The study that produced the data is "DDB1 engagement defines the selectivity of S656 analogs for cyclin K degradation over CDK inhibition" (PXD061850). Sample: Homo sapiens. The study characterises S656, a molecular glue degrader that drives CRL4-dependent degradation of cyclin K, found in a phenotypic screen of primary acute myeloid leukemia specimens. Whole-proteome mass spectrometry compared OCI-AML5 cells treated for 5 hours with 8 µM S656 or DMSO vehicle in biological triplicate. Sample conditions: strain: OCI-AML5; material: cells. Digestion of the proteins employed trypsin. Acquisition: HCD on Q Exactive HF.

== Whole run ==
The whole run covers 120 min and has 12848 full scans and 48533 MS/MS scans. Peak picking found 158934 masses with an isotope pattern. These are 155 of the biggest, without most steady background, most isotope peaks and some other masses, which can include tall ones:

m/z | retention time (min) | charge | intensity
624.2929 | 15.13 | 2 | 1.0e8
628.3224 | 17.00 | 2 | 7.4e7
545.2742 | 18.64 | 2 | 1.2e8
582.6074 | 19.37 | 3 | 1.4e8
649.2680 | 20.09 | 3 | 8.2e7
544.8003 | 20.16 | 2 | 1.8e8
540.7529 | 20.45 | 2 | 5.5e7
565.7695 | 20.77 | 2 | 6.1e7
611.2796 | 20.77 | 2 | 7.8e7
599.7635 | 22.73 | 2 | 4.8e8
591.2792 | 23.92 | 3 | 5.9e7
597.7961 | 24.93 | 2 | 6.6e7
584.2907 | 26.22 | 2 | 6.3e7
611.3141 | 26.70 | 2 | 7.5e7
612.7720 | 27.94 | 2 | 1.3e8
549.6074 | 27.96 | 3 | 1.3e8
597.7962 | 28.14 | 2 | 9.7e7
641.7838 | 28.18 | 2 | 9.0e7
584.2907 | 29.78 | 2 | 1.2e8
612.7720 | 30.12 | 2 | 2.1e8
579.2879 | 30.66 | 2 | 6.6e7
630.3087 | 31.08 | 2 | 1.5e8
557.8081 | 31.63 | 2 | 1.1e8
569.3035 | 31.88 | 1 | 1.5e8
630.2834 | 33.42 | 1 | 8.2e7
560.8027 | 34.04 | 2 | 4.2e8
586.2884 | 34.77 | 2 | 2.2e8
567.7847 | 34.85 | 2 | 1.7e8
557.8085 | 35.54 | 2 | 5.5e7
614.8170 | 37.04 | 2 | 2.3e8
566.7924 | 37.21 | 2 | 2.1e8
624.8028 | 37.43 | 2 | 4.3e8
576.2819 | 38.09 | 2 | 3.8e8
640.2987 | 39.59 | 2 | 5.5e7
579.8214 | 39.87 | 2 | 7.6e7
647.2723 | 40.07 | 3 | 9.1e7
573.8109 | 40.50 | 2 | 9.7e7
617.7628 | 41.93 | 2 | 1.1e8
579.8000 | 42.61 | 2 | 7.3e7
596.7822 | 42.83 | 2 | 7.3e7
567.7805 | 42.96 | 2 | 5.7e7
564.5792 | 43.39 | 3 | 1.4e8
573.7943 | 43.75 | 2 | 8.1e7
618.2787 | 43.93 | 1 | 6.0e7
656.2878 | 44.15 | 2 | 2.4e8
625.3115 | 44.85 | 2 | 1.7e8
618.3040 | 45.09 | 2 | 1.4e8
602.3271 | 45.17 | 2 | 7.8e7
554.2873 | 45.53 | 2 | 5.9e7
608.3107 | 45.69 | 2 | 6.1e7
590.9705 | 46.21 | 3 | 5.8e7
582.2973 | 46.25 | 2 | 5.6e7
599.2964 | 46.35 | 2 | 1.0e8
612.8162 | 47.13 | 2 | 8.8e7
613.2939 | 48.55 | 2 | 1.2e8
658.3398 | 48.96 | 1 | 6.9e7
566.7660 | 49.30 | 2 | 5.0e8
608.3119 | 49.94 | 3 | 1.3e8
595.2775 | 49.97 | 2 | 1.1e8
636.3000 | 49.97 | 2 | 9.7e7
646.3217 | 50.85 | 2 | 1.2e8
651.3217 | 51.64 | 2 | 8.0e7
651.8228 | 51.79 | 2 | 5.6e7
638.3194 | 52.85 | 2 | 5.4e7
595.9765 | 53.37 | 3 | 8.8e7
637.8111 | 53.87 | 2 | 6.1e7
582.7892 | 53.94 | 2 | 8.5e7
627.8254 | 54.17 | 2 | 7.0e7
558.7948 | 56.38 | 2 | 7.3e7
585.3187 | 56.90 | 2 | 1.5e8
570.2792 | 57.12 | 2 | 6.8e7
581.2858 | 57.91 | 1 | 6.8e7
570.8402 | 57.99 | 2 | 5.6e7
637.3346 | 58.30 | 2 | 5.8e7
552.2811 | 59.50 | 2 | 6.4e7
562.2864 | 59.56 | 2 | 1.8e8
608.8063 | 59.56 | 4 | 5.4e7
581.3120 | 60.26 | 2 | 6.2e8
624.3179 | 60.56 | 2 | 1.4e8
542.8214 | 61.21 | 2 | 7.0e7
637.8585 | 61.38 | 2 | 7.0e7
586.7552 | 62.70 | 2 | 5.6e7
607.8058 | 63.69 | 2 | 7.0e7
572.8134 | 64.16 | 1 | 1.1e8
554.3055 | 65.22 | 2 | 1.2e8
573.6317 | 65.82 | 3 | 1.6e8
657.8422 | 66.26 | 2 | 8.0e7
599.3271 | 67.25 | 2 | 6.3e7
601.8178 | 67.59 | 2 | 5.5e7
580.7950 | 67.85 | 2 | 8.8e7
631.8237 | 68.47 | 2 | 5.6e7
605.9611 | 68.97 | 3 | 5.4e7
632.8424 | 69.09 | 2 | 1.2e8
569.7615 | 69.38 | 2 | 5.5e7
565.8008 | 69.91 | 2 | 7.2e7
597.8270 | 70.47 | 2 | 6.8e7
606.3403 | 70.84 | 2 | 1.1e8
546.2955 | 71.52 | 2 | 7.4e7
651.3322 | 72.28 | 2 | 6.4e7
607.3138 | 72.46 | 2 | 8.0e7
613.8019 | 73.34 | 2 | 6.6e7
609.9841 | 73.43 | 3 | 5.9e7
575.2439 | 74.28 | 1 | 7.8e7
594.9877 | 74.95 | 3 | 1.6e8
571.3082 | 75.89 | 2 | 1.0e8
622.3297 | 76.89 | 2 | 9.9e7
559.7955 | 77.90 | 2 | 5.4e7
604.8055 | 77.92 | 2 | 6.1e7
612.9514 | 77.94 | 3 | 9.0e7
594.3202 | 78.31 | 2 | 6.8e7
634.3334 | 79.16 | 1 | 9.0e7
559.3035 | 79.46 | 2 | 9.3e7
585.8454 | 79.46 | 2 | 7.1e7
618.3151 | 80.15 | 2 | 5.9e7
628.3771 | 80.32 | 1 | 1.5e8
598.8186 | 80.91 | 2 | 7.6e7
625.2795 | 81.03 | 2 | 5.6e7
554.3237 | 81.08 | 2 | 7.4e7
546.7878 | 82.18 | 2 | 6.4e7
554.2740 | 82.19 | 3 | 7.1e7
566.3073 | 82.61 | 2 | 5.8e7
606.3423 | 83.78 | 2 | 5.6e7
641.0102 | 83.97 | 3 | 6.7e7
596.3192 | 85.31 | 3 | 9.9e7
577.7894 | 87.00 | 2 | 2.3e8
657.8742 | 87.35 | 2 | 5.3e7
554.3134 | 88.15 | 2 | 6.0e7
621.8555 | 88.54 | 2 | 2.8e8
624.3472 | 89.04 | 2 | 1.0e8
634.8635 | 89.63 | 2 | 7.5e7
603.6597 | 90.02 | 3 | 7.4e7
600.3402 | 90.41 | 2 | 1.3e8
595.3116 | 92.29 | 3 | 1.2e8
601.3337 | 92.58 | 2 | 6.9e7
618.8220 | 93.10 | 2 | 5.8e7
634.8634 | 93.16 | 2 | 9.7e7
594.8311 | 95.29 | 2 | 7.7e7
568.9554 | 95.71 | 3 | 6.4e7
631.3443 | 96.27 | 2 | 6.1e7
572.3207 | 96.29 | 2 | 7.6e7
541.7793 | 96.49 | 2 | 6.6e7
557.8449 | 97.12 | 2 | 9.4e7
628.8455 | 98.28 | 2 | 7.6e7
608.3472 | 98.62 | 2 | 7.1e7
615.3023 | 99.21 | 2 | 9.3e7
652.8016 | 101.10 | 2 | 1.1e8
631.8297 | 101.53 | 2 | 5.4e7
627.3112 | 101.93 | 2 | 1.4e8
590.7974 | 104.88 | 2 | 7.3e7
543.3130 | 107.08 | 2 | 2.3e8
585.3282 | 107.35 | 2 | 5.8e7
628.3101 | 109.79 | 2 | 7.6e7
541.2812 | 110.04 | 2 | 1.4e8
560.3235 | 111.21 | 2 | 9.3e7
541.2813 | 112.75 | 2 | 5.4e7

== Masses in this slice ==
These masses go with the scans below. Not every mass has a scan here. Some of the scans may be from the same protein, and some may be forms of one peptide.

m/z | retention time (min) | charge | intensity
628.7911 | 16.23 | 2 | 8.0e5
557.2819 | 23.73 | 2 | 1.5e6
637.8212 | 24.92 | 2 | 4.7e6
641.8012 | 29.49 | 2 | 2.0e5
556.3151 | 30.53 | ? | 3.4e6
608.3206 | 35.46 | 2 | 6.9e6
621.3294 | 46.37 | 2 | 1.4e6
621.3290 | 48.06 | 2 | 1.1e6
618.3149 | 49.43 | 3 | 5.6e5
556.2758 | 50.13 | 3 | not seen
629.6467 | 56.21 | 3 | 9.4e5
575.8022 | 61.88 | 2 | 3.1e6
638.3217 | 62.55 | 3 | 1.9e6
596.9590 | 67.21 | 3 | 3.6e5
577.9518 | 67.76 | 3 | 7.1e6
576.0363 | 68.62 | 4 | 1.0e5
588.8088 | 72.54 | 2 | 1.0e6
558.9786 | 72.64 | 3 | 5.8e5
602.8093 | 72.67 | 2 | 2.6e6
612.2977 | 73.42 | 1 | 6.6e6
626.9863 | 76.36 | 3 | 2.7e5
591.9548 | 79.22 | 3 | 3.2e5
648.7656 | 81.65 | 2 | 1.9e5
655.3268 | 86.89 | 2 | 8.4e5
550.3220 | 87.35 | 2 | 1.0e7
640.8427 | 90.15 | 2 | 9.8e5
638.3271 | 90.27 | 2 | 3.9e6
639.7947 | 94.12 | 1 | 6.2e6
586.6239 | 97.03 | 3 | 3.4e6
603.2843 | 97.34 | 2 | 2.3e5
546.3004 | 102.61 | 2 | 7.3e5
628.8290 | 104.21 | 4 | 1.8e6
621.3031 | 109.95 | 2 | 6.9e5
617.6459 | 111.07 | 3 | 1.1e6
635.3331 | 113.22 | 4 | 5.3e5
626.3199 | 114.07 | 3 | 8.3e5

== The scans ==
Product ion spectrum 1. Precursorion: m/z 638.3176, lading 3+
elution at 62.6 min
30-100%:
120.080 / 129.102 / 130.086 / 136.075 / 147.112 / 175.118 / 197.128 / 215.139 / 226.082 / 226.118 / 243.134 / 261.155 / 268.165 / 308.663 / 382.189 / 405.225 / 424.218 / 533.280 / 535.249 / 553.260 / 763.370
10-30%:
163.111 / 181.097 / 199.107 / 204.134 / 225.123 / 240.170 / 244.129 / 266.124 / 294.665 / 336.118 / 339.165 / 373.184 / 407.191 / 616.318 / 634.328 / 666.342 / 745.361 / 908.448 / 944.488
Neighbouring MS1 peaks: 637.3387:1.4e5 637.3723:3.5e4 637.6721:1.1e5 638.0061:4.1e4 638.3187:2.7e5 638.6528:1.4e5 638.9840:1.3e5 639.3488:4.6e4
Assignments: {"147.112": "y1", "261.155": "y2", "424.218": "y3", "553.260": "y4", "666.342": "y5", "908.448": "y7", "268.165": "b2", "405.225": "b3", "533.280": "b4", "634.328": "b5", "763.370": "b6", "382.189": "b6^2+", "745.361": "b12^2+", "129.102": "y1-H2O", "130.086": "y1-NH3", "244.129": "y2-NH3", "407.191": "y3-NH3", "535.249": "y4-H2O", "616.318": "b5-H2O", "308.663": "b5-H2O^2+", "373.184": "b6-H2O^2+", "240.170": "a2", "215.139": "int EL-CO", "225.123": "int EL-H2O", "243.134": "int EL", "266.124": "int QH", "136.075": "imm. Y"}
First choice: (+26)-LQHQTELENQLEYNK - fairly high, 90%
Source protein: Serine/threonine-protein kinase TAO3 (TAOK3, Q9H2K8)

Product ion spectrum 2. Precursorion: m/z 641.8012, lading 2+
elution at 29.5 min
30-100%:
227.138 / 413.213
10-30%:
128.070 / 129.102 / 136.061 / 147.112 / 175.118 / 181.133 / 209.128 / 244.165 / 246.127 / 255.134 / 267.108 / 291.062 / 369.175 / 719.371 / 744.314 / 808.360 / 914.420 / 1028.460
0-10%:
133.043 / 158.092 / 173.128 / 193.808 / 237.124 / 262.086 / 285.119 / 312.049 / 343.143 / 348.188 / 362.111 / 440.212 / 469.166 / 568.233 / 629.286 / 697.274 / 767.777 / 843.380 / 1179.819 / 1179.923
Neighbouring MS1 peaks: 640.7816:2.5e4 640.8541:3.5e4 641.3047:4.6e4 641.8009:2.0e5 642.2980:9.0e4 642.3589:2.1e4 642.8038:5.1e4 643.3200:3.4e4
Assignments: {"147.112": "y1", "413.213": "y3", "629.286": "y5", "744.314": "y6", "843.380": "y7", "914.420": "y8", "1028.460": "y9", "255.134": "b2", "369.175": "b3", "440.212": "b4", "129.102": "y1-H2O", "237.124": "b2-H2O", "128.070": "a1", "227.138": "a2", "267.108": "int EH", "469.166": "int DSEH"}
First choice: (+26)-EVNAVDSEHEK - fairly high, 85%
Source protein: Insulin-degrading enzyme (IDE, P14735)

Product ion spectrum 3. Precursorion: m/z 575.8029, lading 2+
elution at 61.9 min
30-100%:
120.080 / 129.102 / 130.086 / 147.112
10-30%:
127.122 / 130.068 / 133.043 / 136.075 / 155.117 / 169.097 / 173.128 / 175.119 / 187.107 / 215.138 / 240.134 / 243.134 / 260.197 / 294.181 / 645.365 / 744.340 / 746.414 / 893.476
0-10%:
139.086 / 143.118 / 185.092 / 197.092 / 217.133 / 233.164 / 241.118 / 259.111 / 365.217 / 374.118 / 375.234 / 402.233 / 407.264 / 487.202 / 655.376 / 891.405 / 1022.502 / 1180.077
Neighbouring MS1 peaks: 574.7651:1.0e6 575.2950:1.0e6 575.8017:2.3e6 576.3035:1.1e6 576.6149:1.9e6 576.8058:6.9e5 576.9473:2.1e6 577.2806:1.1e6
Assignments: {"147.112": "y1", "260.197": "y2", "407.264": "y3", "1022.502": "y8", "744.340": "b6", "891.405": "b7", "129.102": "y1-H2O", "130.086": "y1-NH3", "240.134": "b2-H2O", "241.118": "b2-NH3", "374.118": "int EED", "487.202": "int LEED", "120.080": "imm. F"}
First choice: KELEEDFIK - high, 99%
Source protein: Coactosin-like protein (COTL1, Q14019)
Further peaks fit a co-eluting peptide: C(cam)PFTGNVSIR, 2+, precursor 575.79. Ions: y1 175.119, y3 375.234, y6 645.365, y7 746.414, y8 893.476

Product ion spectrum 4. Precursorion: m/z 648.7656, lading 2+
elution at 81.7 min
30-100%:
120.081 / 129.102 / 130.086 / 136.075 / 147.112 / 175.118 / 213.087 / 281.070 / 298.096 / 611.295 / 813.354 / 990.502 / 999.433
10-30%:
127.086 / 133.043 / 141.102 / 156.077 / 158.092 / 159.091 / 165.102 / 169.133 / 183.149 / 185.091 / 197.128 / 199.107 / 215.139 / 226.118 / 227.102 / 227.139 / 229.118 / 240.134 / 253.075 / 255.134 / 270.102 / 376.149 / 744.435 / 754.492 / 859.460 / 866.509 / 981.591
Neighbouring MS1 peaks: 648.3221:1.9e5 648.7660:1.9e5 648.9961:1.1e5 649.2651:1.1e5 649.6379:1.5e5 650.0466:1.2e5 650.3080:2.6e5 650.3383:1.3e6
Assignments: {"175.118": "y1", "611.295": "y5", "813.354": "y7", "999.433": "y8", "298.096": "b2", "158.092": "y1-NH3", "133.043": "a1", "270.102": "a2", "120.081": "imm. F", "159.091": "imm. W"}
First choice: C(cam)HWSDMFTGR - fairly high, 90%
Source protein: Ran GTPase-activating protein 1 (RANGAP1, P46060)

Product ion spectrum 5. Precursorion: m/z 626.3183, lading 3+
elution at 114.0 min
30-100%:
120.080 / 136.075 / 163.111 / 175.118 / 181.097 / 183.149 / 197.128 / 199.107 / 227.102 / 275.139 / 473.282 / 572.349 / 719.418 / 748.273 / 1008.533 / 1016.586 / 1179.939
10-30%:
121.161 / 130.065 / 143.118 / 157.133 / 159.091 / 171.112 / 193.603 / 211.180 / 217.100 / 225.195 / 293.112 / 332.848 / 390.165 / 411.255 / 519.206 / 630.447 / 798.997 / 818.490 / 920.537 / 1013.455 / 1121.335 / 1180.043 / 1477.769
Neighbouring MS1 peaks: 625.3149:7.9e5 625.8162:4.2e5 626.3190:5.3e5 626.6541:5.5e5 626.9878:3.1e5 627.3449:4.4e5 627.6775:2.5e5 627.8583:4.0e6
Assignments: {"175.118": "y1", "473.282": "y5", "572.349": "y6", "719.418": "y7", "818.490": "y8", "1016.586": "y10", "227.102": "b2", "390.165": "b3", "519.206": "b4", "748.273": "b7", "199.107": "a2", "143.118": "int GI-CO", "171.112": "int GI", "293.112": "int EY", "120.080": "imm. F", "136.075": "imm. Y"}
First choice: (+26)-AEYEGDGIPTVFVAVAGR - fairly high, 90%
Source protein: Bifunctional phosphoribosylaminoimidazole carboxylase/phosphoribosylaminoimidazole succinocarboxamide synthetase (PAICS, P22234)

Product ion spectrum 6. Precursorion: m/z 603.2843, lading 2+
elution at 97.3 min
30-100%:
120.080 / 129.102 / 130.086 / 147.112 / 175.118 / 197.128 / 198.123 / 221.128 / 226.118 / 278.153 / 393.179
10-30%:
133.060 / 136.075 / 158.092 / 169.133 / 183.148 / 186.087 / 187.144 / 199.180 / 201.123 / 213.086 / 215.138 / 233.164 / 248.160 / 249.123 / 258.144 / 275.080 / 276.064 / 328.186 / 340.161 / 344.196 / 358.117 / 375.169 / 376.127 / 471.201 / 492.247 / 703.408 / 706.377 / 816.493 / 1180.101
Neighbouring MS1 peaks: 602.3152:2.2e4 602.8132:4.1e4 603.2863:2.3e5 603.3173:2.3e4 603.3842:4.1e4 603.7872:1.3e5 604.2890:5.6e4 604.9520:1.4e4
Assignments: {"147.112": "y1", "278.153": "y2", "393.179": "y3", "492.247": "y4", "706.377": "y6", "226.118": "b2", "340.161": "b3", "129.102": "y1-H2O", "130.086": "y1-NH3", "375.169": "y3-H2O", "198.123": "a2", "328.186": "int LVD", "358.117": "int NC(cam)T-H2O", "376.127": "int NC(cam)T"}
First choice: PQNC(cam)TLVDMK - high, 99%
Source protein: Bifunctional phosphoribosylaminoimidazole carboxylase/phosphoribosylaminoimidazole succinocarboxamide synthetase (PAICS, P22234)

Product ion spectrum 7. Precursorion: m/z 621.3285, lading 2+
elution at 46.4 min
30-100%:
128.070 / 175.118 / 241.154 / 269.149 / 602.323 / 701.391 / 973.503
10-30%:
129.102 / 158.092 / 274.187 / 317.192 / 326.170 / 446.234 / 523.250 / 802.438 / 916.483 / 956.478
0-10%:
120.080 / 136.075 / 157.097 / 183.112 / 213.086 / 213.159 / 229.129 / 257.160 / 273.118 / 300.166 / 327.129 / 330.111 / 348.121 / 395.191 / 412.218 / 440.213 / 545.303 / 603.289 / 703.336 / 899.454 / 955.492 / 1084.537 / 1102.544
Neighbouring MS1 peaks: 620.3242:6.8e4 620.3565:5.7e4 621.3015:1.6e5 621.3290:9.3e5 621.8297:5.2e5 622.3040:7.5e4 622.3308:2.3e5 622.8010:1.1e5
Assignments: {"175.118": "y1", "317.192": "y3", "446.234": "y4", "545.303": "y5", "602.323": "y6", "701.391": "y7", "802.438": "y8", "916.483": "y9", "973.503": "y10", "1102.544": "y11", "269.149": "b2", "326.170": "b3", "440.213": "b4", "158.092": "y1-NH3", "229.129": "y2-NH3", "300.166": "y3-NH3", "899.454": "y9-NH3", "955.492": "y10-H2O", "956.478": "y10-NH3", "1084.537": "y11-H2O", "523.250": "b5-H2O", "241.154": "a2", "412.218": "a4", "129.102": "int VG-CO", "157.097": "int VG", "273.118": "int GNT"}
First choice: (+26)-LEGNTVGVEAAR - fairly high, 85%
Source protein: Ran GTPase-activating protein 1 (RANGAP1, P46060)

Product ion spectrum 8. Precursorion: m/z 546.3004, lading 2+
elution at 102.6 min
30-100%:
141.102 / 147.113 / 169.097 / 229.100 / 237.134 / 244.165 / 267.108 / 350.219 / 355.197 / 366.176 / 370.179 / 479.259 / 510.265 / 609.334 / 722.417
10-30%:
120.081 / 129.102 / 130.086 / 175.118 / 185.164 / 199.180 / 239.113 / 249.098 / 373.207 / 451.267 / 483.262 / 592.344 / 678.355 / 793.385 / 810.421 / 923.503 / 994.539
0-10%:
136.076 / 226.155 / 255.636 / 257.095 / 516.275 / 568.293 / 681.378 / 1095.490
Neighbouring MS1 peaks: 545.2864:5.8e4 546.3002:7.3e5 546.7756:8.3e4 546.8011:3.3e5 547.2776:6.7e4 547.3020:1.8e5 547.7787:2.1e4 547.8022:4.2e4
Assignments: {"147.113": "y1", "244.165": "y2", "373.207": "y3", "510.265": "y4", "255.636": "y4^2+", "609.334": "y5", "722.417": "y6", "257.095": "b2", "370.179": "b3", "483.262": "b4", "129.102": "y1-H2O", "130.086": "y1-NH3", "226.155": "y2-H2O", "355.197": "y3-H2O", "229.100": "a2", "237.134": "int VH", "239.113": "int HE-CO", "249.098": "int HE-H2O", "267.108": "int HE", "350.219": "int LVH", "366.176": "int VHE", "479.259": "int LVHE"}
First choice: C(pyrocam)LLLVHEPK - medium, 75%
Source protein: Kinesin-like protein KIF2C (KIF2C, Q99661), if the peptide is right

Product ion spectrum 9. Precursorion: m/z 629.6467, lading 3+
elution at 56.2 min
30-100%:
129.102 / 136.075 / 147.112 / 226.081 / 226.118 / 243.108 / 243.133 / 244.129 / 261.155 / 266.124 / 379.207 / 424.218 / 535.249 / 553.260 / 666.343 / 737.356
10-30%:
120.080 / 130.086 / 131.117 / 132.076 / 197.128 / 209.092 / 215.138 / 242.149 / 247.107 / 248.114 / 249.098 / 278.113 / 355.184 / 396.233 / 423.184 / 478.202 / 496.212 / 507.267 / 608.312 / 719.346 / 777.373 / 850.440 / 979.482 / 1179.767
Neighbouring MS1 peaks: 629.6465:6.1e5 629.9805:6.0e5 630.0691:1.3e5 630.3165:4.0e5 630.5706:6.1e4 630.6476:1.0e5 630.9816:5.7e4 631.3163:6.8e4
Compared with scan 1, this peptide measures about 26.01 Da lighter. The peaks in common include that scan's y1, y2, y3, y4 and y5. Moved by the same mass: scan 1's b2 to 242.149, b3 to 379.207, b4 to 507.267, b5 to 608.312, b6 to 737.356.
Assignments: {"147.112": "y1", "261.155": "y2", "424.218": "y3", "553.260": "y4", "666.343": "y5", "242.149": "b2", "379.207": "b3", "507.267": "b4", "608.312": "b5", "737.356": "b6", "850.440": "b7", "979.482": "b8", "129.102": "y1-H2O", "130.086": "y1-NH3", "244.129": "y2-NH3", "535.249": "y4-H2O", "777.373": "y6-NH3", "719.346": "b6-H2O", "215.138": "int EL-CO", "243.108": "int NQ", "243.133": "int EL", "266.124": "int QH", "278.113": "int YN", "496.212": "int HQTE", "136.075": "imm. Y"}
First choice: LQHQTELENQLEYNK - high, 99%
Source protein: Serine/threonine-protein kinase TAO3 (TAOK3, Q9H2K8)

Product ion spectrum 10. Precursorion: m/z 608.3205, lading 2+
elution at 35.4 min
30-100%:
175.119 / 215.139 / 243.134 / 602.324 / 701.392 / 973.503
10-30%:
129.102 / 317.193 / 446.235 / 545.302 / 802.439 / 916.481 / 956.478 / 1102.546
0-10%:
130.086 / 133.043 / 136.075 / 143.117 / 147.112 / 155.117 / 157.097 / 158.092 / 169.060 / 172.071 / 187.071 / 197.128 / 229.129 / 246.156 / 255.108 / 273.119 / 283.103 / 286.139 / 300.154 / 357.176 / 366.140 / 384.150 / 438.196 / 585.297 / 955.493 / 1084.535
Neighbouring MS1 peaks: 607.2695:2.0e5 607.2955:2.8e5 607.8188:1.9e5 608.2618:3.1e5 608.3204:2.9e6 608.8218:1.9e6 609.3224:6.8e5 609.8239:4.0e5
Against scan 7, the neutral mass is about 26.02 Da lighter. Recurring here: scan 7's y4, y5, y6, y7, y8, y9, y10 and y11. Shifted by that mass: scan 7's b2 to 243.134, b3 to 300.154.
Assignments: {"175.119": "y1", "246.156": "y2", "317.193": "y3", "446.235": "y4", "545.302": "y5", "602.324": "y6", "701.392": "y7", "802.439": "y8", "916.481": "y9", "973.503": "y10", "1102.546": "y11", "243.134": "b2", "300.154": "b3", "158.092": "y1-NH3", "229.129": "y2-NH3", "585.297": "y6-NH3", "955.493": "y10-H2O", "956.478": "y10-NH3", "1084.535": "y11-H2O", "215.139": "a2", "129.102": "int VG-CO", "157.097": "int VG", "169.060": "int EG-H2O", "172.071": "int GN", "187.071": "int EG", "255.108": "int GNT-H2O", "273.119": "int GNT", "286.139": "int GVE", "357.176": "int GVEA"}
First choice: LEGNTVGVEAAR - high, 99%
Source protein: Ran GTPase-activating protein 1 (RANGAP1, P46060)

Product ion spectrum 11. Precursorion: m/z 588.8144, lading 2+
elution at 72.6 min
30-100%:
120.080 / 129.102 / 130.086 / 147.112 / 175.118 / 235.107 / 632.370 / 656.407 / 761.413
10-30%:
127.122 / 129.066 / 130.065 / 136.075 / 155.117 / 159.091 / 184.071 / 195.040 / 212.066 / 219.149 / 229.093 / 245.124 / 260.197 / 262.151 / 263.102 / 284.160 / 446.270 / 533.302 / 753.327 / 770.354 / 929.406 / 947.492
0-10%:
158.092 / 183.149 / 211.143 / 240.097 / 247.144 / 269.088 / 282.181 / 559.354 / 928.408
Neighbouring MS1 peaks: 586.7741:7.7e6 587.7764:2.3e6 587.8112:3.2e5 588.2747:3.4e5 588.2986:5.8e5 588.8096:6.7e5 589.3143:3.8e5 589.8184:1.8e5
Against scan 3, the neutral mass is about 26.02 Da heavier. Shared peaks include that scan's y1 and y2. Shifted by that mass: that scan's b6 to 770.354.
Assignments: {"147.112": "y1", "260.197": "y2", "155.117": "b1", "284.160": "b2", "770.354": "b6", "129.102": "y1-H2O", "130.086": "y1-NH3", "753.327": "b6-NH3", "127.122": "a1", "120.080": "imm. F"}
First choice: (+26)-KELEEDFIK - medium, 80%
Source protein: Coactosin-like protein (COTL1, Q14019), if the peptide is right

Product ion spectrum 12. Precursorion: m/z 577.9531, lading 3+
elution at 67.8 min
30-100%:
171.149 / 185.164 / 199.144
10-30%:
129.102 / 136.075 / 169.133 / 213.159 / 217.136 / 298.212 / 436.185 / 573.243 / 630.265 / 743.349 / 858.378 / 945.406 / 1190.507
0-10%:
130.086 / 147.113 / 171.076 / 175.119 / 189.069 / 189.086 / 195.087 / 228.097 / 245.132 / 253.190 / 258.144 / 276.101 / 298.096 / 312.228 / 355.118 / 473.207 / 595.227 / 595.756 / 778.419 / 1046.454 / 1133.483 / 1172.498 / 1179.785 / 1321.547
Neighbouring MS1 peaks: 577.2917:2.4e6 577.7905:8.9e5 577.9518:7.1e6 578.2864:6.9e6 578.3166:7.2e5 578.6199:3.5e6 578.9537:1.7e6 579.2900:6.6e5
Assignments: {"147.113": "y1", "436.185": "y3", "573.243": "y4", "630.265": "y5", "743.349": "y6", "858.378": "y7", "945.406": "y8", "473.207": "y8^2+", "1046.454": "y9", "1133.483": "y10", "1190.507": "y11", "595.756": "y11^2+", "1321.547": "y12", "199.144": "b2", "298.212": "b3", "129.102": "y1-H2O", "130.086": "y1-NH3", "258.144": "y2-H2O", "1172.498": "y11-H2O", "171.149": "a2", "171.076": "int ST-H2O", "185.164": "int VL-CO", "189.069": "int MG", "189.086": "int ST", "195.087": "int GH", "213.159": "int VL", "217.136": "int LM-CO", "245.132": "int LM", "276.101": "int MGS", "298.096": "int HC(cam)", "312.228": "int VVL", "355.118": "int GHC(cam)"}
First choice: VVVLMGSTSDLGHC(cam)EK - high, 99%
Source protein: Bifunctional phosphoribosylaminoimidazole carboxylase/phosphoribosylaminoimidazole succinocarboxamide synthetase (PAICS, P22234)

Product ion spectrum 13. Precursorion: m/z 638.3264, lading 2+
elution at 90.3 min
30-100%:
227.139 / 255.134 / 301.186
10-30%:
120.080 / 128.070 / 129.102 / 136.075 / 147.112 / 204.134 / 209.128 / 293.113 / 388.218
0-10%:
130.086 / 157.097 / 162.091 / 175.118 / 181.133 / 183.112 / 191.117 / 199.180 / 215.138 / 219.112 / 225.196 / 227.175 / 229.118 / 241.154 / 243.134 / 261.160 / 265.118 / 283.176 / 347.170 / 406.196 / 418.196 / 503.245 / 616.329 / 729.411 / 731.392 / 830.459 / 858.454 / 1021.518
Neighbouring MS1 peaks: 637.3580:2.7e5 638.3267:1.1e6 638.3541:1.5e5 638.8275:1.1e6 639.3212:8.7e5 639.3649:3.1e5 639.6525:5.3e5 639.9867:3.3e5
Assignments: {"147.112": "y1", "204.134": "y2", "301.186": "y3", "388.218": "y4", "503.245": "y5", "616.329": "y6", "729.411": "y7", "858.454": "y8", "1021.518": "y9", "255.134": "b2", "418.196": "b3", "129.102": "y1-H2O", "130.086": "y1-NH3", "283.176": "y3-H2O", "128.070": "a1", "227.139": "a2", "199.180": "int LL-CO", "215.138": "int EL-CO", "227.175": "int LL", "229.118": "int LD", "243.134": "int EL", "265.118": "int YE-CO", "293.113": "int YE", "406.196": "int YEL", "136.075": "imm. Y"}
First choice: (+26)-EVYELLDSPGK - fairly high, 90%
Source protein: Bifunctional phosphoribosylaminoimidazole carboxylase/phosphoribosylaminoimidazole succinocarboxamide synthetase (PAICS, P22234)

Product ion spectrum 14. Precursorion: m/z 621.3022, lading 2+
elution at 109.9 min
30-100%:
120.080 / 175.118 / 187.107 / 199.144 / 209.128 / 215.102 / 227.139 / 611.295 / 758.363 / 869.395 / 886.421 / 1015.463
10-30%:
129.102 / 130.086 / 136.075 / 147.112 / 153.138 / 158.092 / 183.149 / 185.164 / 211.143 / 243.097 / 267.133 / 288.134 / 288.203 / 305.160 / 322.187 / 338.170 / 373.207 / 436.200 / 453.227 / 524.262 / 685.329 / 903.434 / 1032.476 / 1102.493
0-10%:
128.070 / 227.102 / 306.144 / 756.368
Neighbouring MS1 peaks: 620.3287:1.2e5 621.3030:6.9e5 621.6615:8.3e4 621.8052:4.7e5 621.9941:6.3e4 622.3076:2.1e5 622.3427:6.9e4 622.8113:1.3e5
Assignments: {"175.118": "y1", "322.187": "y2", "453.227": "y3", "524.262": "y4", "611.295": "y5", "758.363": "y6", "886.421": "y7", "1015.463": "y8", "1102.493": "y9", "227.139": "b2", "158.092": "y1-NH3", "305.160": "y2-NH3", "436.200": "y3-NH3", "869.395": "y7-NH3", "209.128": "b2-H2O", "338.170": "b3-H2O", "199.144": "a2", "288.134": "int FSA-H2O", "306.144": "int FSA", "120.080": "imm. F"}
First choice: (+26)-ISEQFSAMFR - fairly high, 85%
Source protein: Tubulin beta-6 chain (TUBB6, Q9BUF5)

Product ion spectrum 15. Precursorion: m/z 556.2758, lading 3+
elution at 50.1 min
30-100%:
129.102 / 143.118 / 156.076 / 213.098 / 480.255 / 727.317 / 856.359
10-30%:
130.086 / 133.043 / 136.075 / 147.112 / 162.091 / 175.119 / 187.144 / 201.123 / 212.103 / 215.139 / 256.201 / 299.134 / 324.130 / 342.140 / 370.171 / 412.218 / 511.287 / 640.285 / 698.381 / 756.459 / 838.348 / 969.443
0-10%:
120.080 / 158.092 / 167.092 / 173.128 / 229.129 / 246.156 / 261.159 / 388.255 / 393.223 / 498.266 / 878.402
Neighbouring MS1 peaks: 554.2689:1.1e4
Assignments: {"175.119": "y1", "246.156": "y2", "393.223": "y3", "480.255": "y4", "640.285": "y5", "727.317": "y6", "856.359": "y7", "969.443": "y8", "201.123": "b2", "698.381": "b7", "158.092": "y1-NH3", "229.129": "y2-NH3", "838.348": "y7-H2O", "173.128": "a2", "299.134": "int PNS", "370.171": "int PNSA", "120.080": "imm. F", "133.043": "imm. C(cam)"}
First choice: VTKPNSALESC(cam)SFAR - fairly high, 90%
Source protein: Ran GTPase-activating protein 1 (RANGAP1, P46060)

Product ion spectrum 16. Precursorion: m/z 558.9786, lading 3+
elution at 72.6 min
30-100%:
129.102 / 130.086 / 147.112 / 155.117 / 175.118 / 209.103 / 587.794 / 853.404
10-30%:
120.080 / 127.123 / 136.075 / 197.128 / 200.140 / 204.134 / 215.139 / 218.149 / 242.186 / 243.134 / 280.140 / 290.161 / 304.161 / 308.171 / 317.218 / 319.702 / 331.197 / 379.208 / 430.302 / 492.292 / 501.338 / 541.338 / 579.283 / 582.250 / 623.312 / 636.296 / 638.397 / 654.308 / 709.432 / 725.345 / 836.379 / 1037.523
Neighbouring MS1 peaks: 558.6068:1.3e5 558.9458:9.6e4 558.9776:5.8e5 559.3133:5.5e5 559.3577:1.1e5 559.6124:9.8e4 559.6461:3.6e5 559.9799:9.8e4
Assignments: {"147.112": "y1", "218.149": "y2", "430.302": "y4", "501.338": "y5", "638.397": "y6", "319.702": "y6^2+", "709.432": "y7", "155.117": "b1", "654.308": "b6", "725.345": "b7", "853.404": "b8", "1037.523": "b10", "587.794": "b11^2+", "623.312": "b12^2+", "129.102": "y1-H2O", "130.086": "y1-NH3", "200.140": "y2-H2O", "636.296": "b6-H2O", "836.379": "b8-NH3", "579.283": "b11-NH3^2+", "127.123": "a1", "209.103": "int AH", "280.140": "int AHA", "308.171": "int HAV", "379.208": "int AHAV"}
First choice: (+26)-KGPEDTAQLAHAVLAK - medium, 80%
Source protein: Syntaxin-binding protein 2 (STXBP2, Q15833), if the peptide is right

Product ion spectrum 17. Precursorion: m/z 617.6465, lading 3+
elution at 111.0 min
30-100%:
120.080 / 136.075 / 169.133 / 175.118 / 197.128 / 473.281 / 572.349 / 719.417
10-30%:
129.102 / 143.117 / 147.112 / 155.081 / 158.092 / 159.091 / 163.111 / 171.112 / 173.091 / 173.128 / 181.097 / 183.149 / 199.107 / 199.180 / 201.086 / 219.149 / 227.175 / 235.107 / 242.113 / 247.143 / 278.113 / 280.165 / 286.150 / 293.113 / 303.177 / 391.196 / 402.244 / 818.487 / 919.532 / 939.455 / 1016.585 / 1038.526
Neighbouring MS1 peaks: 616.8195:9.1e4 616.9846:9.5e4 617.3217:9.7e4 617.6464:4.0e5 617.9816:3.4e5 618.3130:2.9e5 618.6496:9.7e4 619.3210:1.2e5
Relative to scan 5, this peptide measures about 26.02 Da lighter. Recurring here: scan 5's y1, y5, y6, y7, y8 and y10. Moved by the same mass: that scan's b2 to 201.086.
Assignments: {"175.118": "y1", "303.177": "y3", "402.244": "y4", "473.281": "y5", "572.349": "y6", "719.417": "y7", "818.487": "y8", "919.532": "y9", "1016.585": "y10", "201.086": "b2", "158.092": "y1-NH3", "286.150": "y3-NH3", "173.091": "a2", "143.117": "int GI-CO", "171.112": "int GI", "181.097": "int PT-H2O", "199.107": "int PT", "219.149": "int VF-CO", "247.143": "int VF", "293.113": "int EY", "120.080": "imm. F", "136.075": "imm. Y"}
First choice: AEYEGDGIPTVFVAVAGR - high, 99%
Source protein: Bifunctional phosphoribosylaminoimidazole carboxylase/phosphoribosylaminoimidazole succinocarboxamide synthetase (PAICS, P22234)

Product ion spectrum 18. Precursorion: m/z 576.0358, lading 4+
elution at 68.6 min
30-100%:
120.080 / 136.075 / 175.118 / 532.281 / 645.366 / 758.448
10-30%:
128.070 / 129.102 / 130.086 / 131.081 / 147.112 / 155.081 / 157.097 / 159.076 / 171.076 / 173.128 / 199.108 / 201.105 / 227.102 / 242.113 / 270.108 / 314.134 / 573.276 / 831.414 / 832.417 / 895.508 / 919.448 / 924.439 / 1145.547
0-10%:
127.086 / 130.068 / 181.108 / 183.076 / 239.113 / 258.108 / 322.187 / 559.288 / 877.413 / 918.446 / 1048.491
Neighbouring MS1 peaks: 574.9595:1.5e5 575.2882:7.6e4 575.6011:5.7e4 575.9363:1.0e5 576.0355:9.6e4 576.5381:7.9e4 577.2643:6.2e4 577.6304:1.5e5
Assignments: {"175.118": "y1", "532.281": "y4", "645.366": "y5", "758.448": "y6", "895.508": "y7", "270.108": "b2", "877.413": "b7", "128.070": "a1", "242.113": "a2", "322.187": "int AHL"}
First choice: (+26)-ENLQHTQAEEEAHLLTQQR - low, 40%
Source protein: Serine/threonine-protein kinase TAO3 (TAOK3, Q9H2K8), if the peptide is right

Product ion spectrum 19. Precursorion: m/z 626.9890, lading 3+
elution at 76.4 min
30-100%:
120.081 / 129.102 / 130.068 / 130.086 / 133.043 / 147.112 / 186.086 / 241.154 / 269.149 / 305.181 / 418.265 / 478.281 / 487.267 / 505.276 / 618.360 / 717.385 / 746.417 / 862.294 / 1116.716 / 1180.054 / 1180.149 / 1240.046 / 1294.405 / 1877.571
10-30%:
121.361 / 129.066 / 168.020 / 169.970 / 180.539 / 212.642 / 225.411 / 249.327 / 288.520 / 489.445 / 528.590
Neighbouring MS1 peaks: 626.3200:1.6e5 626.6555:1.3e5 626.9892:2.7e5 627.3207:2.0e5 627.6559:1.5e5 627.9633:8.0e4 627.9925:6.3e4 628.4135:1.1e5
Assignments: {"147.112": "y1", "305.181": "y3", "418.265": "y4", "717.385": "y7", "269.149": "b2", "505.276": "b4", "618.360": "b5", "746.417": "b6", "129.102": "y1-H2O", "130.086": "y1-NH3", "487.267": "b4-H2O", "241.154": "a2", "129.066": "int AG", "186.086": "int GQ", "133.043": "imm. C(cam)"}
First choice: (+26)-EIVHIQAGQC(cam)GNQIGTK - fairly high, 90%
Source protein: Tubulin beta-6 chain (TUBB6, Q9BUF5)

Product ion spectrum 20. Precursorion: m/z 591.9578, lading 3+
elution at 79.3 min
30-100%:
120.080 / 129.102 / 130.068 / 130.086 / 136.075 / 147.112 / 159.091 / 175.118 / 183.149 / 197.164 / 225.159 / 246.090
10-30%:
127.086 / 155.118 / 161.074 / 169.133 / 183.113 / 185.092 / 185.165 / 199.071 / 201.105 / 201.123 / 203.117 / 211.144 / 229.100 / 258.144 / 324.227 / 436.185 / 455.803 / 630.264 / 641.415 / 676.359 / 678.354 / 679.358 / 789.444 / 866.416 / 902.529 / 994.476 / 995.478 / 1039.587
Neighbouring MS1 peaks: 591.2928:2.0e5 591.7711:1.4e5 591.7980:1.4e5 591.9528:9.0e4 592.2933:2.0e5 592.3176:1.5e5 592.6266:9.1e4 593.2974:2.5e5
Assignments: {"147.112": "y1", "436.185": "y3", "630.264": "y5", "225.159": "b2", "324.227": "b3", "129.102": "y1-H2O", "130.086": "y1-NH3", "258.144": "y2-H2O", "130.068": "y2-NH3^2+", "197.164": "a2"}
First choice: (+26)-VVVLM(ox)GSTSDLGHC(cam)EK - low, 40%
Source protein: Bifunctional phosphoribosylaminoimidazole carboxylase/phosphoribosylaminoimidazole succinocarboxamide synthetase (PAICS, P22234), if the peptide is right

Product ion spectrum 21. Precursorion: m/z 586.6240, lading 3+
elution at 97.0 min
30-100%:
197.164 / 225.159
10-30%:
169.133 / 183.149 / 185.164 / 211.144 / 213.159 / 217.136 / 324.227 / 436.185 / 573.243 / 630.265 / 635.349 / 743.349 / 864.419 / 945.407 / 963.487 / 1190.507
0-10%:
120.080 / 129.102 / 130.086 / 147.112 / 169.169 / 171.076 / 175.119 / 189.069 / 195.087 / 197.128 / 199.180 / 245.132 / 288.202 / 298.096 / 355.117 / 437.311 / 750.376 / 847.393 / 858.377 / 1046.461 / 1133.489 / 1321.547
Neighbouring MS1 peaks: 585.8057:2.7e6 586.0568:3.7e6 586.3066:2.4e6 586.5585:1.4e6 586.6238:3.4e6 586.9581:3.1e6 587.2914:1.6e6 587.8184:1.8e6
Against scan 12, the neutral mass is about 26.01 Da heavier. Shared peaks include that scan's y5, y6, y7, y8, y9, y10, y11 and y12. Shifted by that mass: that scan's b2 to 225.159, b3 to 324.227.
Assignments: {"147.112": "y1", "436.185": "y3", "573.243": "y4", "630.265": "y5", "743.349": "y6", "858.377": "y7", "945.407": "y8", "1046.461": "y9", "1133.489": "y10", "1190.507": "y11", "1321.547": "y12", "225.159": "b2", "324.227": "b3", "437.311": "b4", "129.102": "y1-H2O", "130.086": "y1-NH3", "197.164": "a2", "185.164": "int VL-CO", "189.069": "int MG", "195.087": "int GH", "213.159": "int VL", "217.136": "int LM-CO", "245.132": "int LM", "298.096": "int HC(cam)", "355.117": "int GHC(cam)"}
First choice: (+26)-VVVLMGSTSDLGHC(cam)EK - fairly high, 85%
Source protein: Bifunctional phosphoribosylaminoimidazole carboxylase/phosphoribosylaminoimidazole succinocarboxamide synthetase (PAICS, P22234)

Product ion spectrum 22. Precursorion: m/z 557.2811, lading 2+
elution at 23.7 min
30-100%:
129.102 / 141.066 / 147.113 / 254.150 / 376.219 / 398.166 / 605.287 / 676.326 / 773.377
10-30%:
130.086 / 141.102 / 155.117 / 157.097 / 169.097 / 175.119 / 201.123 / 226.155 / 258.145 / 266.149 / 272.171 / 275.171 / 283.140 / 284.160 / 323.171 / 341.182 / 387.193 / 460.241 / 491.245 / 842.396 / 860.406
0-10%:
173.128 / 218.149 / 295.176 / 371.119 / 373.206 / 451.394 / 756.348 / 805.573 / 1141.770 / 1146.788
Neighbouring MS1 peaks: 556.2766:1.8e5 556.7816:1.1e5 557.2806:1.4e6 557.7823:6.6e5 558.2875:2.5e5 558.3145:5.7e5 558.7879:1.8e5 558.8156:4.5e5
Assignments: {"147.113": "y1", "218.149": "y2", "275.171": "y3", "376.219": "y4", "491.245": "y5", "605.287": "y6", "676.326": "y7", "773.377": "y8", "387.193": "y8^2+", "860.406": "y9", "141.066": "b2", "254.150": "b3", "341.182": "b4", "129.102": "y1-H2O", "130.086": "y1-NH3", "201.123": "y2-NH3", "258.145": "y3-NH3", "756.348": "y8-NH3", "842.396": "y9-H2O", "323.171": "b4-H2O", "226.155": "a3", "141.102": "int PA-CO", "169.097": "int PA", "283.140": "int PAN", "398.166": "int PAND"}
First choice: (+26)-GGLSPANDTGAK - fairly high, 90%
Source protein: Glycylpeptide N-tetradecanoyltransferase 1 (NMT1, P30419)

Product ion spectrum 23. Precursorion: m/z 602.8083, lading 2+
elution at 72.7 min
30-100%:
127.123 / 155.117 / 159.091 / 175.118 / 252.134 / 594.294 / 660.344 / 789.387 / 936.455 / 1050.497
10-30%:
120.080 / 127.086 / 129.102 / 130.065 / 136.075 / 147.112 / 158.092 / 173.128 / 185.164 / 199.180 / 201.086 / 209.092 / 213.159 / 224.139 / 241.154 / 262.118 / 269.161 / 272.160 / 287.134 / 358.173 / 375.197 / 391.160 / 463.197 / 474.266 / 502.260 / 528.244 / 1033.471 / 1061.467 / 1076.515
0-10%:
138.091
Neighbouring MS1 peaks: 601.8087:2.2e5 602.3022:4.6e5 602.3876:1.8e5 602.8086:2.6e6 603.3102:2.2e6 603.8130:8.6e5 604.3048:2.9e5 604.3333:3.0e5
Assignments: {"175.118": "y1", "375.197": "y3", "474.266": "y4", "660.344": "y5", "789.387": "y6", "936.455": "y7", "1050.497": "y8", "155.117": "b1", "269.161": "b2", "158.092": "y1-NH3", "287.134": "y2-NH3", "358.173": "y3-NH3", "1033.471": "y8-NH3", "252.134": "b2-NH3", "528.244": "b4-NH3", "127.123": "a1", "594.294": "precursor-NH3^2+", "201.086": "int AE", "262.118": "int NF", "391.160": "int NFE", "463.197": "int FEW", "120.080": "imm. F", "159.091": "imm. W"}
First choice: (+26)-KNFEWVAER - fairly high, 90%
Source protein: Bifunctional phosphoribosylaminoimidazole carboxylase/phosphoribosylaminoimidazole succinocarboxamide synthetase (PAICS, P22234)

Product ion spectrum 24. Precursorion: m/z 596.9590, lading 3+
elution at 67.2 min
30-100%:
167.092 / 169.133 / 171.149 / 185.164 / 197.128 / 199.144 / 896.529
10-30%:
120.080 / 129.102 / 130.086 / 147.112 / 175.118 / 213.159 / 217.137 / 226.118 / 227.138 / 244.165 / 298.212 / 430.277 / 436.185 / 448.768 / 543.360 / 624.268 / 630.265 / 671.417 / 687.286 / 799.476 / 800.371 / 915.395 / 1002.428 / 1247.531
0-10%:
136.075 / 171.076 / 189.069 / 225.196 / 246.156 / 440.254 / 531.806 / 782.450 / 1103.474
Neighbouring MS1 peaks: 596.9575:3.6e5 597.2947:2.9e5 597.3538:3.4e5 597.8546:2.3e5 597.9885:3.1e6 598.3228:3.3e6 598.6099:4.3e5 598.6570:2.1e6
Compared with scan 12, this peptide measures about 57.02 Da heavier. Shared peaks include scan 12's b2, b3, y1 and y3. Shifted by that mass: that scan's y4 to 630.265, y5 to 687.286, y6 to 800.371, y7 to 915.395, y8 to 1002.428.
Assignments: {"147.112": "y1", "436.185": "y3", "630.265": "y4", "687.286": "y5", "800.371": "y6", "915.395": "y7", "1002.428": "y8", "1103.474": "y9", "1247.531": "y11", "624.268": "y11^2+", "199.144": "b2", "298.212": "b3", "129.102": "y1-H2O", "130.086": "y1-NH3", "171.149": "a2", "185.164": "int VL-CO", "189.069": "int MG", "213.159": "int VL"}
First choice: VVVLMGSTSDLGH(cam)C(cam)EK - medium, 75%
Source protein: Bifunctional phosphoribosylaminoimidazole carboxylase/phosphoribosylaminoimidazole succinocarboxamide synthetase (PAICS, P22234), if the peptide is right

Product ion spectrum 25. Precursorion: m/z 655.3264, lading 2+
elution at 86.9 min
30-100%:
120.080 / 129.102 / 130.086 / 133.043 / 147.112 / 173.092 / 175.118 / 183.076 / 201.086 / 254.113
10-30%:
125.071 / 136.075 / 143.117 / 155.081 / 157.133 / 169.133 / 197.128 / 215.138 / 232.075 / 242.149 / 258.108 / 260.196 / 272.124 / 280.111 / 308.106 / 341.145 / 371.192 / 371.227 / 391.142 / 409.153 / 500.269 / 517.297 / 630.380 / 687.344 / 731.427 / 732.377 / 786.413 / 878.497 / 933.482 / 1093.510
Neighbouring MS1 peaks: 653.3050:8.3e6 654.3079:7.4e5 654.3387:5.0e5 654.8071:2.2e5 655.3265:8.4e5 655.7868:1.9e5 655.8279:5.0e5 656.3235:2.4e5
Assignments: {"147.112": "y1", "260.196": "y2", "517.297": "y4", "630.380": "y5", "731.427": "y6", "878.497": "y7", "201.086": "b2", "272.124": "b3", "129.102": "y1-H2O", "130.086": "y1-NH3", "371.227": "y3-H2O", "500.269": "y4-NH3", "183.076": "b2-H2O", "254.113": "b3-H2O", "173.092": "a2", "197.128": "int TL-H2O", "215.138": "int TL", "232.075": "int AC(cam)", "242.149": "int LQ", "258.108": "int QE", "280.111": "int C(cam)F-CO", "308.106": "int C(cam)F", "371.192": "int LQE", "391.142": "int C(cam)FT-H2O", "409.153": "int C(cam)FT", "120.080": "imm. F", "133.043": "imm. C(cam)"}
First choice: (+26)-SSAC(cam)FTLQELK - fairly high, 90%
Source protein: Ran GTPase-activating protein 1 (RANGAP1, P46060)

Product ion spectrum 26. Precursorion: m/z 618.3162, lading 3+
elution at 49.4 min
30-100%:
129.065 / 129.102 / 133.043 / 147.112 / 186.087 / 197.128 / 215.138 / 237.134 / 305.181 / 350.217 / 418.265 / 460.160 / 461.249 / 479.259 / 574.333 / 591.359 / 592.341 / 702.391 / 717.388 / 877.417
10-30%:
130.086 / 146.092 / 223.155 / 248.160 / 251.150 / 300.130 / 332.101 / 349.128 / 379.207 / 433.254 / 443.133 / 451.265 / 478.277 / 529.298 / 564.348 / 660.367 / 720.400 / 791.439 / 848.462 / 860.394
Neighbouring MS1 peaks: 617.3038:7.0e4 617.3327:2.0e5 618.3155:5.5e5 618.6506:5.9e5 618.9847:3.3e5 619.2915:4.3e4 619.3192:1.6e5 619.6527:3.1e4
Compared with scan 19, this peptide measures about 26.02 Da lighter. The peaks in common include scan 19's y1, y3, y4 and y7. Shifted by that mass: scan 19's b4 to 479.259, b5 to 592.341, b6 to 720.400.
Assignments: {"147.112": "y1", "248.160": "y2", "305.181": "y3", "418.265": "y4", "660.367": "y6", "717.388": "y7", "877.417": "y8", "479.259": "b4", "592.341": "b5", "720.400": "b6", "791.439": "b7", "848.462": "b8", "129.102": "y1-H2O", "130.086": "y1-NH3", "529.298": "y5-NH3", "860.394": "y8-NH3", "461.249": "b4-H2O", "574.333": "b5-H2O", "702.391": "b6-H2O", "215.138": "a2", "451.265": "a4", "564.348": "a5", "129.065": "int AG", "186.087": "int GQ", "223.155": "int HI-CO", "237.134": "int VH", "251.150": "int HI", "300.130": "int GNQ", "332.101": "int C(cam)GN", "350.217": "int IVH", "379.207": "int HIQ", "460.160": "int QC(cam)GN", "478.277": "int VHIQ", "133.043": "imm. C(cam)"}
First choice: EIVHIQAGQC(cam)GNQIGTK - high, 99%
Source protein: Tubulin beta-6 chain (TUBB6, Q9BUF5)

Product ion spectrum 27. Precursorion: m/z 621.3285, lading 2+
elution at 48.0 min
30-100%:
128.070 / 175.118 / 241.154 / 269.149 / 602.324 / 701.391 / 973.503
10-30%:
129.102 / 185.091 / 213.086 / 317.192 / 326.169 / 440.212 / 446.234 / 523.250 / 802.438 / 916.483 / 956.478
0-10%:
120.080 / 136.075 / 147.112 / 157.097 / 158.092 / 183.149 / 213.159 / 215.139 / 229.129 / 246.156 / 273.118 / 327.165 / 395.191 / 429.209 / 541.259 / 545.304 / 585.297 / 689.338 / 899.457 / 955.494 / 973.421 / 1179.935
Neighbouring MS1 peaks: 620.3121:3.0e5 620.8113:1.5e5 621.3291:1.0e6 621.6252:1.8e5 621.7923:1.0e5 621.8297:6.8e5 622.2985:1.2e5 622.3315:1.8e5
The same precursor as scan 7, but 2 min later. Recurring here: that scan's y3, y4, y5, y6, y7, y8, y9 and y10.
Assignments: {"175.118": "y1", "246.156": "y2", "317.192": "y3", "446.234": "y4", "545.304": "y5", "602.324": "y6", "701.391": "y7", "802.438": "y8", "916.483": "y9", "973.503": "y10", "269.149": "b2", "326.169": "b3", "440.212": "b4", "541.259": "b5", "158.092": "y1-NH3", "229.129": "y2-NH3", "429.209": "y4-NH3", "585.297": "y6-NH3", "899.457": "y9-NH3", "955.494": "y10-H2O", "956.478": "y10-NH3", "523.250": "b5-H2O", "241.154": "a2", "129.102": "int VG-CO", "157.097": "int VG", "273.118": "int GNT"}
First choice: (+26)-LEGNTVGVEAAR - fairly high, 85%
Source protein: Ran GTPase-activating protein 1 (RANGAP1, P46060)

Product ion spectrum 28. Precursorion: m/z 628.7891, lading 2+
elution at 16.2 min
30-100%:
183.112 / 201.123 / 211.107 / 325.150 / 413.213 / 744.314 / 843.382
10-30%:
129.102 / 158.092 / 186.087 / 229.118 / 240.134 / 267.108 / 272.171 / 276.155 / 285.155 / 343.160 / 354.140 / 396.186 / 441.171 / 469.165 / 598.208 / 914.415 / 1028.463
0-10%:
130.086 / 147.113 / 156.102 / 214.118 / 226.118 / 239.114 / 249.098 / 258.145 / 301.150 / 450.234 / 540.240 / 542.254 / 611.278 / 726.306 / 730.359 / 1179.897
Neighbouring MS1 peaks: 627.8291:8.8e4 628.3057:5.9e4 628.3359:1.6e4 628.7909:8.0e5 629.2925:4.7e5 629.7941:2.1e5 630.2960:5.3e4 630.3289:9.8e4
Relative to scan 2, the neutral mass is about 26.02 Da lighter. The peaks in common include that scan's y1, y3, y6, y7, y8 and y9. Shifted by that mass: scan 2's b3 to 343.160.
Assignments: {"147.113": "y1", "276.155": "y2", "413.213": "y3", "542.254": "y4", "744.314": "y6", "843.382": "y7", "914.415": "y8", "1028.463": "y9", "229.118": "b2", "343.160": "b3", "129.102": "y1-H2O", "130.086": "y1-NH3", "258.145": "y2-H2O", "726.306": "y6-H2O", "211.107": "b2-H2O", "325.150": "b3-H2O", "396.186": "b4-H2O", "201.123": "a2", "158.092": "int NA-CO", "186.087": "int NA", "214.118": "int VN", "239.114": "int EH-CO", "249.098": "int EH-H2O", "267.108": "int EH", "285.155": "int VNA", "354.140": "int SEH", "469.165": "int DSEH"}
First choice: EVNAVDSEHEK - high, 99%
Source protein: Insulin-degrading enzyme (IDE, P14735)

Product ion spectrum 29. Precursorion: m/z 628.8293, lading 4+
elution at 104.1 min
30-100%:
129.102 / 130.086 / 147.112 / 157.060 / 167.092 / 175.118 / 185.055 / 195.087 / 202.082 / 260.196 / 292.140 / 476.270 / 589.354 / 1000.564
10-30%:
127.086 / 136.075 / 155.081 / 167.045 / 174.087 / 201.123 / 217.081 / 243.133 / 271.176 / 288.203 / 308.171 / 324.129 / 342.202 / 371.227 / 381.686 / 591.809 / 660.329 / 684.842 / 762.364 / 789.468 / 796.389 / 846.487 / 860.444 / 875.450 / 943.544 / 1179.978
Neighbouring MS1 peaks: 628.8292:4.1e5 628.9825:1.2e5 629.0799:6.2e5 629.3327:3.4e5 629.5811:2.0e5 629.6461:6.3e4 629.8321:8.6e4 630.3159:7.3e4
Assignments: {"147.112": "y1", "260.196": "y2", "476.270": "y4", "589.354": "y5", "789.468": "y7", "846.487": "y8", "943.544": "y9", "1000.564": "y10", "202.082": "b2", "129.102": "y1-H2O", "130.086": "y1-NH3", "371.227": "y3-H2O", "185.055": "b2-NH3", "174.087": "a2", "127.086": "int PG-CO", "155.081": "int PG", "167.092": "int GH-CO", "195.087": "int GH", "201.123": "int SL", "217.081": "int SE", "243.133": "int EL", "292.140": "int PGH", "308.171": "int LGH", "324.129": "int GHE", "136.075": "imm. Y"}
First choice: SNPGHYLGHLIGHEGPGSLLSELK - fairly high, 90%
Source protein: Insulin-degrading enzyme (IDE, P14735)

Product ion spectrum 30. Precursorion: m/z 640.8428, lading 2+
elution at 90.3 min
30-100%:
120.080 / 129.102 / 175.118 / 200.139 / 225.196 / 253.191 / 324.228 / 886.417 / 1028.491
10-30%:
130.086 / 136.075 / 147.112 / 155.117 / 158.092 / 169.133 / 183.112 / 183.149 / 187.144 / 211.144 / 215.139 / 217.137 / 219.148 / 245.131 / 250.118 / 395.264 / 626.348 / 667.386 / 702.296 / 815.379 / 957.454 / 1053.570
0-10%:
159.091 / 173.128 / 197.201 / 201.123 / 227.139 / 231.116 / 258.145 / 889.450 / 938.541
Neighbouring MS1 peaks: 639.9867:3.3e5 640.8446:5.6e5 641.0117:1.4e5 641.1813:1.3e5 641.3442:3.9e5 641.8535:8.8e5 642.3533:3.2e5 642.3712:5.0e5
Assignments: {"175.118": "y1", "702.296": "y5", "815.379": "y6", "886.417": "y7", "957.454": "y8", "1028.491": "y9", "253.191": "b2", "324.228": "b3", "395.264": "b4", "158.092": "y1-NH3", "225.196": "a2", "187.144": "int LT-CO", "215.139": "int LT"}
First choice: (+26)-ILAAALTEC(cam)HR - fairly high, 85%
Source protein: Ran GTPase-activating protein 1 (RANGAP1, P46060)

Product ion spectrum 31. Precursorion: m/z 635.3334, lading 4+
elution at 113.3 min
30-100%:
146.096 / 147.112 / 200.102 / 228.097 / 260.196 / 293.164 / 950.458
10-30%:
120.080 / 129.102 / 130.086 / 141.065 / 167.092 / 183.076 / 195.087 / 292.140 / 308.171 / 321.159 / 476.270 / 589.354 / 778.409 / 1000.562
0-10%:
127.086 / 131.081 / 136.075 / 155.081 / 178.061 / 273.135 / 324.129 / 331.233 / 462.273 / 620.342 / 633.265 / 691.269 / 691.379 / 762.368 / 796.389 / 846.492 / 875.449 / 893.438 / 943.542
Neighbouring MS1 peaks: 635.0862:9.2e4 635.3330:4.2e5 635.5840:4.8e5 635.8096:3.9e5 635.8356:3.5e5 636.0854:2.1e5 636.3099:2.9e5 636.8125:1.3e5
Assignments: {"147.112": "y1", "260.196": "y2", "476.270": "y4", "589.354": "y5", "846.492": "y8", "943.542": "y9", "1000.562": "y10", "228.097": "b2", "129.102": "y1-H2O", "130.086": "y1-NH3", "200.102": "a2", "292.140": "int PGH", "308.171": "int LGH", "324.129": "int GHE", "136.075": "imm. Y"}
First choice: (+26)-SNPGHYLGHLIGHEGPGSLLSELK - very low, 35%
Source protein: Insulin-degrading enzyme (IDE, P14735), if the peptide is right

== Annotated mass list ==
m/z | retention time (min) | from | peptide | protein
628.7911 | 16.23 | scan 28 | EVNAVDSEHEK | IDE
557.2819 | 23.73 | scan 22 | (+26)-GGLSPANDTGAK | NMT1
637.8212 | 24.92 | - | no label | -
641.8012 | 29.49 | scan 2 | (+26)-EVNAVDSEHEK | IDE
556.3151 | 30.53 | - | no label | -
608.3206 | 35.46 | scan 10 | LEGNTVGVEAAR | RANGAP1
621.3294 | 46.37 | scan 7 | (+26)-LEGNTVGVEAAR | RANGAP1
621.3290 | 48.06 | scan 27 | (+26)-LEGNTVGVEAAR | RANGAP1
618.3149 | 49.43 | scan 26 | EIVHIQAGQC(cam)GNQIGTK | TUBB6
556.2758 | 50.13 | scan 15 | VTKPNSALESC(cam)SFAR | RANGAP1
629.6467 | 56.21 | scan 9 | LQHQTELENQLEYNK | TAOK3
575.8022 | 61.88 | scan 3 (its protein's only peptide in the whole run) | KELEEDFIK | COTL1 (rests on one peptide)
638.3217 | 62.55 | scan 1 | (+26)-LQHQTELENQLEYNK | TAOK3
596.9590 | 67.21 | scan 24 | VVVLMGSTSDLGH(cam)C(cam)EK (uncertain) | PAICS, if the peptide is right
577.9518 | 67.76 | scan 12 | VVVLMGSTSDLGHC(cam)EK | PAICS
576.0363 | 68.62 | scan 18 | (+26)-ENLQHTQAEEEAHLLTQQR (only a guess) | TAOK3, if the peptide is right
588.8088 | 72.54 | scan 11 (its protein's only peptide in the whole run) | (+26)-KELEEDFIK (uncertain) | COTL1, if the peptide is right (rests on one peptide)
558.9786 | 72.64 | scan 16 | (+26)-KGPEDTAQLAHAVLAK (uncertain) | STXBP2, if the peptide is right
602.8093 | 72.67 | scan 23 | (+26)-KNFEWVAER | PAICS
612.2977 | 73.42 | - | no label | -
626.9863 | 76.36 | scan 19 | (+26)-EIVHIQAGQC(cam)GNQIGTK | TUBB6
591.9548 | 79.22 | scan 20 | (+26)-VVVLM(ox)GSTSDLGHC(cam)EK (only a guess) | PAICS, if the peptide is right
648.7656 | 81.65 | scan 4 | C(cam)HWSDMFTGR | RANGAP1
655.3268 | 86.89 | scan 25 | (+26)-SSAC(cam)FTLQELK | RANGAP1
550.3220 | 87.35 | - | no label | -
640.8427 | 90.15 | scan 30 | (+26)-ILAAALTEC(cam)HR | RANGAP1
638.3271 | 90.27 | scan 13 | (+26)-EVYELLDSPGK | PAICS
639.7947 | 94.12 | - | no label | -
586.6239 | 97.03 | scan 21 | (+26)-VVVLMGSTSDLGHC(cam)EK | PAICS
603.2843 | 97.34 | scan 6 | PQNC(cam)TLVDMK | PAICS
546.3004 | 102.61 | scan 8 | C(pyrocam)LLLVHEPK (uncertain) | KIF2C, if the peptide is right
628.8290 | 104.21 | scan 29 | SNPGHYLGHLIGHEGPGSLLSELK | IDE
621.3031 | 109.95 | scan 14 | (+26)-ISEQFSAMFR | TUBB6
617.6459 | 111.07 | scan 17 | AEYEGDGIPTVFVAVAGR | PAICS
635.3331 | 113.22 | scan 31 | (+26)-SNPGHYLGHLIGHEGPGSLLSELK (only a guess) | IDE, if the peptide is right
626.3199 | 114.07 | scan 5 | (+26)-AEYEGDGIPTVFVAVAGR | PAICS

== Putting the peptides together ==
- Scans 2, 28 and 29: 2 peptides of Insulin-degrading enzyme (IDE, P14735). These scans cover residues 182-192 and 328-351 of its 1019 residues. Scan 31 may belong here too.
- Scans 4, 7, 10, 15, 25, 27 and 30: 5 peptides of Ran GTPase-activating protein 1 (RANGAP1, P46060). These scans cover residues 56-67, 82-91, 138-148, 161-171 and 563-577 of its 587 residues.
- Scans 5, 6, 12, 13, 17, 21 and 23: 5 peptides of Bifunctional phosphoribosylaminoimidazole carboxylase/phosphoribosylaminoimidazole succinocarboxamide synthetase (PAICS, P22234). These scans cover residues 20-30, 182-191, 247-255, 268-283 and 314-331 of its 425 residues. Scans 20 and 24 may belong here too.
- Scans 14, 19 and 26: 2 peptides of Tubulin beta-6 chain (TUBB6, Q9BUF5). These scans cover residues 3-19 and 381-390 of its 446 residues.